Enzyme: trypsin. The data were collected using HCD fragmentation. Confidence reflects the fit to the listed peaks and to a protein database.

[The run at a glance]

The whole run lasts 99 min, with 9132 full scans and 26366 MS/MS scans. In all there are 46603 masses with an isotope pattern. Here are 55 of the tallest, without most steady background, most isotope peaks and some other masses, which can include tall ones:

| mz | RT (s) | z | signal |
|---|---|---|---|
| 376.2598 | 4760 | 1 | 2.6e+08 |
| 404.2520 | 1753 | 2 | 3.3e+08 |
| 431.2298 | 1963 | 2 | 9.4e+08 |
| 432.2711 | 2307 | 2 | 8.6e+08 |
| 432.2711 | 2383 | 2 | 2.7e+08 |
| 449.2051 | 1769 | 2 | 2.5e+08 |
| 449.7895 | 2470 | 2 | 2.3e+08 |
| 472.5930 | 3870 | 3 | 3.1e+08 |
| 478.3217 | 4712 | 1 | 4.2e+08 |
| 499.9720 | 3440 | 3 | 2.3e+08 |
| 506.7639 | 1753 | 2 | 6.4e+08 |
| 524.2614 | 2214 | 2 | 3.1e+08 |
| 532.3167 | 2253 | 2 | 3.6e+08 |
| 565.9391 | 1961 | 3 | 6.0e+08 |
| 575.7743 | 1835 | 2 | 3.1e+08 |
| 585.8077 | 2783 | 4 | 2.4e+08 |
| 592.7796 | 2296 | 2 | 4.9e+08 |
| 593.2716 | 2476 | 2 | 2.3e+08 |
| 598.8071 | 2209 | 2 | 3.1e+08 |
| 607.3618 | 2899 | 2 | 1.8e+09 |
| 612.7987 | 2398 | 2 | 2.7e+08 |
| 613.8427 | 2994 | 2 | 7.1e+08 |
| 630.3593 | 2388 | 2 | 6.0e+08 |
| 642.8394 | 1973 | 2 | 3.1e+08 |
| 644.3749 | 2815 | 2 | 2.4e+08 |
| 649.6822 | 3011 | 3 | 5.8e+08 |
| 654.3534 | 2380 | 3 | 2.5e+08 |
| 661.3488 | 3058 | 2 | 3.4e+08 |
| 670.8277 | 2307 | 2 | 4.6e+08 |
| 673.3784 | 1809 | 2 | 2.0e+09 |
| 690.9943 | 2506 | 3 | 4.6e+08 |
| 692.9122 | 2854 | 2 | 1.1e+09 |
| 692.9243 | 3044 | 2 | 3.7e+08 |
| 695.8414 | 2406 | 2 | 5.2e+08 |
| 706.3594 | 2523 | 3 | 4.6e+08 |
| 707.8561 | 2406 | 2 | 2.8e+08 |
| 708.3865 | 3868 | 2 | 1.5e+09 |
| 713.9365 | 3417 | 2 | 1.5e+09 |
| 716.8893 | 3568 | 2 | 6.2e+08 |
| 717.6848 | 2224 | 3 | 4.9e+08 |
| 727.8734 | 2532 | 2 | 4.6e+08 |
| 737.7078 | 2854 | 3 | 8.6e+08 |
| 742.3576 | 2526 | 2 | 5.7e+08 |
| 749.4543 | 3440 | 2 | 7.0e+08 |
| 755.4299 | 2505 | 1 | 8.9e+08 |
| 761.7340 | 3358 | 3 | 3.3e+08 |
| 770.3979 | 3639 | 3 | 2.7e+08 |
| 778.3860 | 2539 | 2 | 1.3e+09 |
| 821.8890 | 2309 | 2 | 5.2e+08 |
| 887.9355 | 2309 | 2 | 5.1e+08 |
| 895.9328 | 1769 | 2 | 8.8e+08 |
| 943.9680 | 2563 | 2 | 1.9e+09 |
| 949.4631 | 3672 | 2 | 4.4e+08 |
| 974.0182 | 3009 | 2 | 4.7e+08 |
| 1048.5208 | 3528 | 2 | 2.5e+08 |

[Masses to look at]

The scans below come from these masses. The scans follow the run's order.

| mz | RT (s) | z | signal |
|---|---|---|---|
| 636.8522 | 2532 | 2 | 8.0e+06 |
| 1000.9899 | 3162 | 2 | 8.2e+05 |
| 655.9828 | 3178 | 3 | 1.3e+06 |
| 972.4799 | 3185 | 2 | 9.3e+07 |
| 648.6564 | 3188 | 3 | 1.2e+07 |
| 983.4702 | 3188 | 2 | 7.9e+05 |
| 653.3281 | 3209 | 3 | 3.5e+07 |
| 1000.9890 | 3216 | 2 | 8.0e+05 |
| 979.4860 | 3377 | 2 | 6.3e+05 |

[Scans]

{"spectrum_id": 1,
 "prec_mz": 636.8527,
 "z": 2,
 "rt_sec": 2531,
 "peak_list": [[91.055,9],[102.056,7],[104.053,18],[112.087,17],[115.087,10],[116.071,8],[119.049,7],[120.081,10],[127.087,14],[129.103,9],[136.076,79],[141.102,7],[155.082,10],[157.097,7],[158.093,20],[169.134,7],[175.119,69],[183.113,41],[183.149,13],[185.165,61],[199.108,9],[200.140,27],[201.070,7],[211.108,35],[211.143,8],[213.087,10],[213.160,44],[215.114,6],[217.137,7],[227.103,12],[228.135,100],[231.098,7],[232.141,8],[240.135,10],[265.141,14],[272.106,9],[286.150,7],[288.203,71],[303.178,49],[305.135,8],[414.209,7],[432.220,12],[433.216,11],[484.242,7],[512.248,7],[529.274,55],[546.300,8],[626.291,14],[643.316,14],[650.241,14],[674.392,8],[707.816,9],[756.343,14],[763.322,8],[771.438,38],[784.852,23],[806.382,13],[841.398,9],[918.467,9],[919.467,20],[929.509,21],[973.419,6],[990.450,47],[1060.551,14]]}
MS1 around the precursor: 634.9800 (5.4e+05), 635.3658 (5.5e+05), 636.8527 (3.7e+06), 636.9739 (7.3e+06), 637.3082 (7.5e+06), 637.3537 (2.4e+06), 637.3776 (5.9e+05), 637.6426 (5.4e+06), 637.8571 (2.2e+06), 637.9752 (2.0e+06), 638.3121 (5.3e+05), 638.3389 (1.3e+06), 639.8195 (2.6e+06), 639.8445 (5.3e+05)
Best match: VLMSAPLSADLR
Chance of being right: 0.99
Peak labels:
* 104.053 = M immonium
* 112.087 = R-NH3 immonium
* 158.093 = y(1)-NH3
* 175.119 = y(1)
* 185.165 = a(2)
* 213.160 = b(2)
* 288.203 = y(2)
* 484.242 = internal PLSAD
* 674.392 = y(6)
* 771.438 = y(7)
* 929.509 = y(9)
* 1060.551 = y(10)

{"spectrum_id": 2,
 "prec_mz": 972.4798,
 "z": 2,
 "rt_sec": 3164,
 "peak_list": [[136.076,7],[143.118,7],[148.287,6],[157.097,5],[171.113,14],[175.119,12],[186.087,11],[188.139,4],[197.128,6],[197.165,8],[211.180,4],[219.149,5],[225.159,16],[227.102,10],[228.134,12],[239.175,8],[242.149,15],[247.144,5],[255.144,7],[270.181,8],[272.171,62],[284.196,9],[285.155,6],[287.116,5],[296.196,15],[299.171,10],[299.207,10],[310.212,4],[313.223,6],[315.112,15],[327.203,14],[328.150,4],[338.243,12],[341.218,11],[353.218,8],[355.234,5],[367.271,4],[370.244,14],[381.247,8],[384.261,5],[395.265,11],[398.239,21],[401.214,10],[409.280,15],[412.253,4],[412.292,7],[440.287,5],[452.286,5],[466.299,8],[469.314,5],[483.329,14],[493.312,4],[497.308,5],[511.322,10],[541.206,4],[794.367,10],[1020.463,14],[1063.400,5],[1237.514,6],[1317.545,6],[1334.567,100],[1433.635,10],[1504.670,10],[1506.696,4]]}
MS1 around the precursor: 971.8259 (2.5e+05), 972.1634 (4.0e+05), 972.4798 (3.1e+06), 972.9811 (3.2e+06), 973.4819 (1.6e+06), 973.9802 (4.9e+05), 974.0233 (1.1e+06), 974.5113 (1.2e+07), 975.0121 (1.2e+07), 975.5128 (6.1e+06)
Best match: GVLGLAVPGC(+57.02)PETYEEPR
Chance of being right: 0.99
Peak labels:
* 136.076 = Y immonium
* 143.118 = internal LG-CO
* 157.097 = b(2)
* 171.113 = internal LG
* 175.119 = y(1)
* 197.128 = internal VP
* 227.102 = internal PE
* 242.149 = internal GLA
* 255.144 = y(2)-NH3
* 270.181 = b(3)
* 272.171 = y(2)
* 284.196 = internal LGL
* 299.207 = a(4)
* 315.112 = internal PGC(+57.02)
* 327.203 = b(4)
* 328.150 = internal PET
* 341.218 = internal GLAV
* 355.234 = internal LGLA
* 381.247 = internal LAVP
* 401.214 = y(3)
* 412.292 = a(5)
* 440.287 = b(5)
* 483.329 = a(6)
* 493.312 = b(6)-H2O
* 511.322 = b(6)
* 541.206 = internal PGC(+57.02)PE
* 794.367 = y(6)
* 1020.463 = y(8)
* 1237.514 = y(10)
* 1317.545 = y(11)-NH3
* 1334.567 = y(11)
* 1433.635 = y(12)
* 1504.670 = y(13)

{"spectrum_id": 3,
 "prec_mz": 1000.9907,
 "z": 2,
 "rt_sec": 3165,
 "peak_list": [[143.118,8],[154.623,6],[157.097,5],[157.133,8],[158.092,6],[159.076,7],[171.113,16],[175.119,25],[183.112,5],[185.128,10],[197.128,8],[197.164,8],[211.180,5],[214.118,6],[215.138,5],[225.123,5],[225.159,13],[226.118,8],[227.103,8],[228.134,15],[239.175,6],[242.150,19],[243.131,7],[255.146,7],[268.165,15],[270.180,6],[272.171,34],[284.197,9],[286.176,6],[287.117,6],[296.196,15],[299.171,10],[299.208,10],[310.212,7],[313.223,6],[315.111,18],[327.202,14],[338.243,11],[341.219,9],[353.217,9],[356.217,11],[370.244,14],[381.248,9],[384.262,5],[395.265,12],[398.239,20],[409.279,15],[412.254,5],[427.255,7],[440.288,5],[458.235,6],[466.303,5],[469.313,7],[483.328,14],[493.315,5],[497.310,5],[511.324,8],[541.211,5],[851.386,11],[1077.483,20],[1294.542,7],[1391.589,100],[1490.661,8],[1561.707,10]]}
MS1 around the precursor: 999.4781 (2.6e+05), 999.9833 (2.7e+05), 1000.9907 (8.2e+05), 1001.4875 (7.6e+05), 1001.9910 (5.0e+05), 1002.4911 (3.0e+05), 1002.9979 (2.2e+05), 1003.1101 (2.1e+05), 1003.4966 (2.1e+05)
Relative to scan 2, the neutral mass is about 57.02 Da heavier. Recurring here: that scan's b(2), b(3), b(4), b(5), b(6), y(1) and y(2). Shifted by that mass: scan 2's y(3) to 458.235, y(6) to 851.386, y(8) to 1077.483, y(10) to 1294.542, y(11) to 1391.589.
Best match: GVLGLAVPGC(+57.02)PETYEE(+57.02)PR
Chance of being right: 0.70
Also possible: something unlisted [0.30]
Peak labels:
* 157.097 = b(2)
* 158.092 = y(1)-NH3
* 175.119 = y(1)
* 242.150 = internal GLA
* 255.146 = y(2)-NH3
* 268.165 = internal AVP
* 270.180 = b(3)
* 272.171 = y(2)
* 284.197 = internal LGL
* 299.208 = a(4)
* 315.111 = internal PGC(+57.02)
* 327.202 = b(4)
* 341.219 = internal GLAV
* 381.248 = internal LAVP
* 440.288 = b(5)
* 458.235 = y(3)
* 483.328 = a(6)
* 493.315 = b(6)-H2O
* 511.324 = b(6)
* 541.211 = internal PGC(+57.02)PE
* 851.386 = y(6)
* 1077.483 = y(8)
* 1294.542 = y(10)
* 1391.589 = y(11)
* 1490.661 = y(12)
* 1561.707 = y(13)

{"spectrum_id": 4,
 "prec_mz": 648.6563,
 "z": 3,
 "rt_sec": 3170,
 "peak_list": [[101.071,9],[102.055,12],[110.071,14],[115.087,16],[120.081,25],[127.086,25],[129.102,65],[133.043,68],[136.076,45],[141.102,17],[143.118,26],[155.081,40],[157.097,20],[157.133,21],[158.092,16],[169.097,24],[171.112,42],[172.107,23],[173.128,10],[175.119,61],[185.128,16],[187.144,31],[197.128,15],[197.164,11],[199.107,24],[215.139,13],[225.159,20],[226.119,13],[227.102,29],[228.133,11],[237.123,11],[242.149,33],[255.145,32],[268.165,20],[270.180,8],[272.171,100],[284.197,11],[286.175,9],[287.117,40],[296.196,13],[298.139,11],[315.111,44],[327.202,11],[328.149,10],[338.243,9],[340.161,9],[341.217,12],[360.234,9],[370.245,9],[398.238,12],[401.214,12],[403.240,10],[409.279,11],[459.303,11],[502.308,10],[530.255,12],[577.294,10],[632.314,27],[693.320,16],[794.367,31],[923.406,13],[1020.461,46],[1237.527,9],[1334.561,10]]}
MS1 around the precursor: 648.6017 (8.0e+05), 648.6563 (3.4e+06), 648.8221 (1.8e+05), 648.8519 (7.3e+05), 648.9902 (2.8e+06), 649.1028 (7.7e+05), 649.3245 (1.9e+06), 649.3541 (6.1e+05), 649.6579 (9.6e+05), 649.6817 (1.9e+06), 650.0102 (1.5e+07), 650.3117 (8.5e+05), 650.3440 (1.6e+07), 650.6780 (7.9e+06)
The same neutral mass as scan 2, in a different charge state and at about the same time. Recurring here: that scan's b(3), b(4), y(1), y(2), y(3), y(6), y(8) and y(11).
Best match: GVLGLAVPGC(+57.02)PETYEEPR
Chance of being right: 0.99
Peak labels:
* 102.055 = E immonium
* 129.102 = a(2)
* 133.043 = C(cam) immonium
* 136.076 = Y immonium
* 157.097 = b(2)
* 158.092 = y(1)-NH3
* 175.119 = y(1)
* 242.149 = internal GLA
* 255.145 = y(2)-NH3
* 268.165 = internal AVP
* 270.180 = b(3)
* 272.171 = y(2)
* 284.197 = internal LGL
* 315.111 = internal PGC(+57.02)
* 327.202 = b(4)
* 328.149 = internal PET
* 341.217 = internal GLAV
* 401.214 = y(3)
* 530.255 = y(4)
* 693.320 = y(5)
* 794.367 = y(6)
* 923.406 = y(7)
* 1020.461 = y(8)
* 1334.561 = y(11)

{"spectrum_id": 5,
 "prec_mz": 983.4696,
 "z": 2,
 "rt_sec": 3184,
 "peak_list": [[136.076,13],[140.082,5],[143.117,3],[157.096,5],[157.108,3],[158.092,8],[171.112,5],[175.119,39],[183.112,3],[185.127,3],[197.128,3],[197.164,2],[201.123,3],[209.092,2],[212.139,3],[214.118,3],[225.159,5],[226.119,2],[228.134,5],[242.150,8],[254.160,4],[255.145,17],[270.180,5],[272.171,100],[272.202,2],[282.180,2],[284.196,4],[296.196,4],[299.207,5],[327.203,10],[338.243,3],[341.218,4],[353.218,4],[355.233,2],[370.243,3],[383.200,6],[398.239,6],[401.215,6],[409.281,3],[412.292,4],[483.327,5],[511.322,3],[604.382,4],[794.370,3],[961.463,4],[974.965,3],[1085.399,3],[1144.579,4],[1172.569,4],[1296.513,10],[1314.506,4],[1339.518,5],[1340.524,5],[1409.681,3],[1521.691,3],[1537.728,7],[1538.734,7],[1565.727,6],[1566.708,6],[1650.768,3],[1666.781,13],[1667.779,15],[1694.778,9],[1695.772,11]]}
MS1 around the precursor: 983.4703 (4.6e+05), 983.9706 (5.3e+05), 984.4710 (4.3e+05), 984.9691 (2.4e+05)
Best match: GVLGLAVPGC(+57.02)PETYEEPR and a sodium ion in place of a proton (+21.982 Da), position not fixed by the fragments
Chance of being right: 0.40
Also possible: something unlisted [0.60]
Peak labels:
* 136.076 = Y immonium
* 143.117 = internal LG-CO
* 157.096 = b(2)
* 157.108 = y(1)-H2O
* 158.092 = y(1)-NH3
* 171.112 = internal LG
* 175.119 = y(1)
* 185.127 = internal LA
* 197.128 = internal VP
* 242.150 = internal GLA
* 254.160 = y(2)-H2O
* 255.145 = y(2)-NH3
* 270.180 = b(3)
* 272.171 = y(2)
* 284.196 = internal LGL
* 299.207 = a(4)
* 327.203 = b(4)
* 341.218 = internal GLAV
* 355.233 = internal LGLA
* 383.200 = y(3)-H2O
* 401.215 = y(3)
* 483.327 = a(6)
* 511.322 = b(6)
* 794.370 = y(6)
* 974.965 = parent-NH3++
* 1144.579 = a(12)
* 1172.569 = b(12)
* 1339.518 = y(11)-NH3
* 1340.524 = y(11)-NH3 13C
* 1537.728 = a(15)
* 1538.734 = a(15) 13C
* 1565.727 = b(15)
* 1666.781 = a(16)
* 1667.779 = a(16) 13C
* 1694.778 = b(16)
* 1695.772 = b(16) 13C

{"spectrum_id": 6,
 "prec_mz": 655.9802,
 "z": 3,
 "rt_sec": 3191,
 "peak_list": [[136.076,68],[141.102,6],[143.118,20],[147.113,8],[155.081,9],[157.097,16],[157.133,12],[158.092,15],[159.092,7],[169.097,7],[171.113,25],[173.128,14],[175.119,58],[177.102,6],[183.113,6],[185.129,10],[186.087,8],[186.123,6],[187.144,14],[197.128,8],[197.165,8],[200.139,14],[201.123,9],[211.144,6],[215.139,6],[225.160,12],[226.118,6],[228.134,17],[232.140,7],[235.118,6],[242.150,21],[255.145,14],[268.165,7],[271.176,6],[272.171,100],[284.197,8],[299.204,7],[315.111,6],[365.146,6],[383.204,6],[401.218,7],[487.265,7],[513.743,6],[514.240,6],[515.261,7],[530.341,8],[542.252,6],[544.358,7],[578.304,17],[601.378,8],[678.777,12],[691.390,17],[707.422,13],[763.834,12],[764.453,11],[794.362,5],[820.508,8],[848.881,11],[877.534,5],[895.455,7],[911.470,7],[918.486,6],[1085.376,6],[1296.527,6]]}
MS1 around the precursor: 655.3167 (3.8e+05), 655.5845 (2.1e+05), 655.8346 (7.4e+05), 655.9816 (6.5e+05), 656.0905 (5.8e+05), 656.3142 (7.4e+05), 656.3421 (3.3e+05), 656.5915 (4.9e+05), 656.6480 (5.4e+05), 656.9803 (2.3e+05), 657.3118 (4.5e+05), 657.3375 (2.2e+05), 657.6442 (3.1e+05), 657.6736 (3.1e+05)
Compared with scan 4, this peptide measures about 21.97 Da heavier. The peaks in common include scan 4's b(2), y(1), y(2), y(3) and y(6).
Best match: GVLGLAVPGC(+57.02)PETYEEPR + a sodium ion in place of a proton (+21.982 Da) (site open)
Chance of being right: 0.90
Peak labels:
* 136.076 = Y immonium
* 143.118 = internal LG-CO
* 155.081 = internal PG
* 157.097 = b(2)
* 157.133 = internal LA-CO
* 158.092 = y(1)-NH3
* 171.113 = internal LG
* 175.119 = y(1)
* 185.129 = internal LA
* 197.128 = internal VP
* 242.150 = internal GLA
* 255.145 = y(2)-NH3
* 268.165 = internal AVP
* 272.171 = y(2)
* 284.197 = internal LGL
* 315.111 = internal PGC(+57.02)
* 383.204 = y(3)-H2O
* 401.218 = y(3)
* 678.777 = y(11)++
* 763.834 = y(13)++
* 794.362 = y(6)
* 848.881 = y(15)++

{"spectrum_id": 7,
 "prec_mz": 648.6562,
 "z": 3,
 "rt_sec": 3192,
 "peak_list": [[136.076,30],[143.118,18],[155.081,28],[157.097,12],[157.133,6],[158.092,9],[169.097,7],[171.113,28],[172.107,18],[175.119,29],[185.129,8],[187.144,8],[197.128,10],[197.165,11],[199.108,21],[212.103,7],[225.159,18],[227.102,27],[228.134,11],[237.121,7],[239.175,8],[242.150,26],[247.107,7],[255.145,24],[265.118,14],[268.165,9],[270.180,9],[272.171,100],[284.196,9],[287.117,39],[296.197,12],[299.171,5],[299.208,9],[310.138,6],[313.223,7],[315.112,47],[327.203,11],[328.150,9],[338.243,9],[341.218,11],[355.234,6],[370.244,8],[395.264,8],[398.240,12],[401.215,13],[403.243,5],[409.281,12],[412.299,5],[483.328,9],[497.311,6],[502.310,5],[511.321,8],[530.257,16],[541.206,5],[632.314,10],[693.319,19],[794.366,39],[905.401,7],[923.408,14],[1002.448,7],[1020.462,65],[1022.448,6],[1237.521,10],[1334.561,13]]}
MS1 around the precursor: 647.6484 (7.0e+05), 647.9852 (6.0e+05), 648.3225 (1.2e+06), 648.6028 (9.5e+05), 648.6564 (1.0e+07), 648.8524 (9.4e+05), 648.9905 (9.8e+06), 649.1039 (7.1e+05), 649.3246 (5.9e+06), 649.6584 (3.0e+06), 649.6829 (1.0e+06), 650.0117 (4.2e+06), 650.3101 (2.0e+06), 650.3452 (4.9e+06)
Same precursor as scan 4 and at about the same time. The peaks in common include that scan's y(2), y(3), y(4), y(5), y(6), y(7), y(8) and y(11).
Best match: GVLGLAVPGC(+57.02)PETYEEPR
Chance of being right: 0.99
Peak labels:
* 136.076 = Y immonium
* 143.118 = internal LG-CO
* 155.081 = internal PG
* 157.097 = b(2)
* 157.133 = internal LA-CO
* 158.092 = y(1)-NH3
* 171.113 = internal LG
* 175.119 = y(1)
* 185.129 = internal LA
* 197.128 = internal VP
* 199.108 = internal PE-CO
* 227.102 = internal PE
* 237.121 = internal TY-CO
* 242.150 = internal GLA
* 247.107 = internal TY-H2O
* 255.145 = y(2)-NH3
* 265.118 = internal TY
* 268.165 = internal AVP
* 270.180 = b(3)
* 272.171 = y(2)
* 284.196 = internal LGL
* 299.208 = a(4)
* 310.138 = internal PET-H2O
* 315.112 = internal PGC(+57.02)
* 327.203 = b(4)
* 328.150 = internal PET
* 341.218 = internal GLAV
* 355.234 = internal LGLA
* 401.215 = y(3)
* 483.328 = a(6)
* 511.321 = b(6)
* 530.257 = y(4)
* 541.206 = internal PGC(+57.02)PE
* 693.319 = y(5)
* 794.366 = y(6)
* 905.401 = y(7)-H2O
* 923.408 = y(7)
* 1002.448 = y(8)-H2O
* 1020.462 = y(8)
* 1237.521 = y(10)
* 1334.561 = y(11)

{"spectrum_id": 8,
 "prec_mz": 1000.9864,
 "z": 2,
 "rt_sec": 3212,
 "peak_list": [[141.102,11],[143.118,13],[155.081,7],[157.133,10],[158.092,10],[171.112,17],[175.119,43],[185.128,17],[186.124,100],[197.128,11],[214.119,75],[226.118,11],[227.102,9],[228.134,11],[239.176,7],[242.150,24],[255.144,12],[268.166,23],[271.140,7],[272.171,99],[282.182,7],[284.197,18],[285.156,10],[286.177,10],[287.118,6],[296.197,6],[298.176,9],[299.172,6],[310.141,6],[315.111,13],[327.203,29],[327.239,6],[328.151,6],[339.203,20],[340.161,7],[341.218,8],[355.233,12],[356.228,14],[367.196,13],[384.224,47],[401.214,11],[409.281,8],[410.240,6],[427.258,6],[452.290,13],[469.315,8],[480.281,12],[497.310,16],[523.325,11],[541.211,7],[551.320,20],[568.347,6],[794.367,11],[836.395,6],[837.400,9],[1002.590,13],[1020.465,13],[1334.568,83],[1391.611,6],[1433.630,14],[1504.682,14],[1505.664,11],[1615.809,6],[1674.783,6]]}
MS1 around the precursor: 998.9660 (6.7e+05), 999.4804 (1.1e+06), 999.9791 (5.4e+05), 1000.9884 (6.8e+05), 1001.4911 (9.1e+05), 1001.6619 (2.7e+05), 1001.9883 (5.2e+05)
Relative to scan 4, the neutral mass is about 57.01 Da heavier. The peaks in common include scan 4's y(1), y(2), y(3), y(6), y(8) and y(11). Moved by the same mass: scan 4's b(4) to 384.224.
Best match: (+57.02)-GVLGLAVPGC(+57.02)PETYEEPR
Chance of being right: 0.65
Also possible: something unlisted [0.35]
Peak labels:
* 143.118 = internal LG-CO
* 155.081 = internal PG
* 157.133 = internal LA-CO
* 158.092 = y(1)-NH3
* 171.112 = internal LG
* 175.119 = y(1)
* 185.128 = internal LA
* 186.124 = a(2)
* 197.128 = internal VP
* 214.119 = b(2)
* 227.102 = internal PE
* 242.150 = internal GLA
* 255.144 = y(2)-NH3
* 268.166 = internal AVP
* 272.171 = y(2)
* 284.197 = internal LGL
* 310.141 = internal PET-H2O
* 315.111 = internal PGC(+57.02)
* 327.203 = b(3)
* 328.151 = internal PET
* 341.218 = internal GLAV
* 355.233 = internal LGLA
* 356.228 = a(4)
* 384.224 = b(4)
* 401.214 = y(3)
* 469.315 = a(5)
* 497.310 = b(5)
* 541.211 = internal PGC(+57.02)PE
* 568.347 = b(6)
* 794.367 = y(6)
* 1020.465 = y(8)
* 1334.568 = y(11)
* 1433.630 = y(12)
* 1504.682 = y(13)
* 1674.783 = y(15)

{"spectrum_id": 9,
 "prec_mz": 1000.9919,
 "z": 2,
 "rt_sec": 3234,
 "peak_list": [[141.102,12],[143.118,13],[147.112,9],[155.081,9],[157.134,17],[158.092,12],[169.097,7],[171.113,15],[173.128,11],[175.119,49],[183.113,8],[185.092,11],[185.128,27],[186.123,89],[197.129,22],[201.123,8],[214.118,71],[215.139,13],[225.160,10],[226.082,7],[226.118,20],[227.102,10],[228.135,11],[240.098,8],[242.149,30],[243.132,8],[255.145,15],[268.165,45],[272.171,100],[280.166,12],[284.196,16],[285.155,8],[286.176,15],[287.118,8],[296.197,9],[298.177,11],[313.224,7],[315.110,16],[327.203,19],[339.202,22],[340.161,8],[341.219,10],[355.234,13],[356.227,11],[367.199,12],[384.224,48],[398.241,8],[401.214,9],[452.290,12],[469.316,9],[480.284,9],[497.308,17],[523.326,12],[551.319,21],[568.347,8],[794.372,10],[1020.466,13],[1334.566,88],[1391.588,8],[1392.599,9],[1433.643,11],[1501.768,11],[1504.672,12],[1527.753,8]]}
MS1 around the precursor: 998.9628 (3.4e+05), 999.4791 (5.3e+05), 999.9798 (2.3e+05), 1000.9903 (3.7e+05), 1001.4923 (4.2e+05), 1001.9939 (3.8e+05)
Relative to scan 4, this peptide measures about 57.02 Da heavier. The peaks in common include that scan's y(1), y(2), y(3), y(6), y(8) and y(11). Shifted by that mass: that scan's b(2) to 214.118, b(3) to 327.203, b(4) to 384.224.
Best match: (+57.02)-GVLGLAVPGC(+57.02)PETYEEPR
Chance of being right: 0.65
Also possible: something unlisted [0.35]
Peak labels:
* 143.118 = internal LG-CO
* 155.081 = internal PG
* 157.134 = internal LA-CO
* 158.092 = y(1)-NH3
* 171.113 = internal LG
* 175.119 = y(1)
* 185.128 = internal LA
* 186.123 = a(2)
* 197.129 = internal VP
* 214.118 = b(2)
* 227.102 = internal PE
* 242.149 = internal GLA
* 255.145 = y(2)-NH3
* 268.165 = internal AVP
* 272.171 = y(2)
* 284.196 = internal LGL
* 315.110 = internal PGC(+57.02)
* 327.203 = b(3)
* 341.219 = internal GLAV
* 355.234 = internal LGLA
* 356.227 = a(4)
* 384.224 = b(4)
* 401.214 = y(3)
* 469.316 = a(5)
* 497.308 = b(5)
* 568.347 = b(6)
* 794.372 = y(6)
* 1020.466 = y(8)
* 1334.566 = y(11)
* 1433.643 = y(12)
* 1504.672 = y(13)

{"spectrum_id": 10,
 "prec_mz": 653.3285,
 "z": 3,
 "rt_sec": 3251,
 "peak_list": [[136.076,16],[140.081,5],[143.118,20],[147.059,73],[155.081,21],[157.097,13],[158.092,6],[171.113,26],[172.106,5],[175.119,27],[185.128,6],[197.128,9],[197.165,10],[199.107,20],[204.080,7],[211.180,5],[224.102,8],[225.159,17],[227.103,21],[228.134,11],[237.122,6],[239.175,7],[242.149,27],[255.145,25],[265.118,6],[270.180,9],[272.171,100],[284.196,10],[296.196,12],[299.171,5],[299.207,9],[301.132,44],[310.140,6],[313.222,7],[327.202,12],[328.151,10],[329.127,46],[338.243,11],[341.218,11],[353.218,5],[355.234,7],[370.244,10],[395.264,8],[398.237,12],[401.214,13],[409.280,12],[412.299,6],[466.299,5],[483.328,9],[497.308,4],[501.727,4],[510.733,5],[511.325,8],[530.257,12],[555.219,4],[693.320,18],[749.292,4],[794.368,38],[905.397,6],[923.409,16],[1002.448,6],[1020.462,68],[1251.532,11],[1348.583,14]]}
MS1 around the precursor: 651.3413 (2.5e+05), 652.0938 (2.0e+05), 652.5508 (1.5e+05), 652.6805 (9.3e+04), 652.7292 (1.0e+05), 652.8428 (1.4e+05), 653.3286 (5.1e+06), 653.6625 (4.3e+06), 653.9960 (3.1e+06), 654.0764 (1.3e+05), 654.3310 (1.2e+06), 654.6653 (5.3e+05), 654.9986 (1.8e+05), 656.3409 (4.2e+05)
Relative to scan 4, this peptide measures about 14.02 Da heavier. The peaks in common include that scan's y(1), y(2), y(3), y(4), y(5), y(6), y(7) and y(8). Moved by the same mass: scan 4's y(11) to 1348.583.
Best match: GVLGLAVPGC(+71.04)PETYEEPR
Chance of being right: 0.75
Also possible: something unlisted [0.25]
Peak labels:
* 136.076 = Y immonium
* 143.118 = internal LG-CO
* 155.081 = internal PG
* 157.097 = b(2)
* 158.092 = y(1)-NH3
* 171.113 = internal LG
* 175.119 = y(1)
* 185.128 = internal LA
* 197.128 = internal VP
* 199.107 = internal PE-CO
* 227.103 = internal PE
* 237.122 = internal TY-CO
* 242.149 = internal GLA
* 255.145 = y(2)-NH3
* 265.118 = internal TY
* 270.180 = b(3)
* 272.171 = y(2)
* 284.196 = internal LGL
* 299.207 = a(4)
* 310.140 = internal PET-H2O
* 327.202 = b(4)
* 328.151 = internal PET
* 329.127 = internal PGC(+71.04)
* 341.218 = internal GLAV
* 355.234 = internal LGLA
* 401.214 = y(3)
* 483.328 = a(6)
* 501.727 = y(8)-H2O++
* 510.733 = y(8)++
* 511.325 = b(6)
* 530.257 = y(4)
* 555.219 = internal PGC(+71.04)PE
* 693.320 = y(5)
* 794.368 = y(6)
* 905.397 = y(7)-H2O
* 923.409 = y(7)
* 1002.448 = y(8)-H2O
* 1020.462 = y(8)
* 1251.532 = y(10)
* 1348.583 = y(11)

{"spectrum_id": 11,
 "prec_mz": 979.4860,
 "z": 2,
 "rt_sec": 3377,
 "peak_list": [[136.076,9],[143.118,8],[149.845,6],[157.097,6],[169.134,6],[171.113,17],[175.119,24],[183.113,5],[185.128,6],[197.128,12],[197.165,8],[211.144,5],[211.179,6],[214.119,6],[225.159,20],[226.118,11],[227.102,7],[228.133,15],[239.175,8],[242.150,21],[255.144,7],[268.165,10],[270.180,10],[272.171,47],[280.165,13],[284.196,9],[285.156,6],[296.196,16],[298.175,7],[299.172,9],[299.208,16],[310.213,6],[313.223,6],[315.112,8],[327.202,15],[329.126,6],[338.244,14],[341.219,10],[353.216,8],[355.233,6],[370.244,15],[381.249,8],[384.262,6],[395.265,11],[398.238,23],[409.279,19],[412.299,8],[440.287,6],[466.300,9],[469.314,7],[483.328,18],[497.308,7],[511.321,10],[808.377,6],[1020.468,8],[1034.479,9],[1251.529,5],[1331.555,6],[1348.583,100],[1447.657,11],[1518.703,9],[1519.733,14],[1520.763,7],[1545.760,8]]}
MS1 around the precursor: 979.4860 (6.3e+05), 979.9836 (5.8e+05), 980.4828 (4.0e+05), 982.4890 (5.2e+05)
Best match: GVLGLAVPGC(+57.02)PETYEE(+14.02)PR
Chance of being right: 0.40
Also possible: GVLGLAVPGC(+57.02)PETYE(+14.02)EPR [0.40]; something unlisted [0.20]
The peaks do not settle the modification site.
Peak labels (best match):
* 136.076 = Y immonium
* 157.097 = b(2)
* 175.119 = y(1)
* 242.150 = internal GLA
* 255.144 = y(2)-NH3
* 268.165 = internal AVP
* 270.180 = b(3)
* 272.171 = y(2)
* 284.196 = internal LGL
* 299.208 = a(4)
* 315.112 = internal PGC(+57.02)
* 327.202 = b(4)
* 341.219 = internal GLAV
* 355.233 = internal LGLA
* 381.249 = internal LAVP
* 440.287 = b(5)
* 483.328 = a(6)
* 511.321 = b(6)
* 808.377 = y(6)
* 1034.479 = y(8)
* 1251.529 = y(10)
* 1331.555 = y(11)-NH3
* 1348.583 = y(11)
* 1447.657 = y(12)
* 1518.703 = y(13)

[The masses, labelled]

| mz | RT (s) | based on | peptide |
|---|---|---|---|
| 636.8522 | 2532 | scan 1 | VLMSAPLSADLR |
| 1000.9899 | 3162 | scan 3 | GVLGLAVPGC(+57.02)PETYEE(+57.02)PR (uncertain) |
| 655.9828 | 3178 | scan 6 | GVLGLAVPGC(+57.02)PETYEEPR with a sodium ion in place of a proton (+21.982 Da) (unlocalised) |
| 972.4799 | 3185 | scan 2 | GVLGLAVPGC(+57.02)PETYEEPR |
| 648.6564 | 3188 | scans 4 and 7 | GVLGLAVPGC(+57.02)PETYEEPR |
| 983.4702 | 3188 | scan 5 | GVLGLAVPGC(+57.02)PETYEEPR and a sodium ion in place of a proton (+21.982 Da), position not fixed by the fragments (only a guess) |
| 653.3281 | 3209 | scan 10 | GVLGLAVPGC(+71.04)PETYEEPR (uncertain) |
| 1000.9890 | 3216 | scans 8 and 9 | (+57.02)-GVLGLAVPGC(+57.02)PETYEEPR (uncertain) |
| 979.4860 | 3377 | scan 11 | GVLGLAVPGC(+57.02)PETYEE(+14.02)PR (site uncertain) |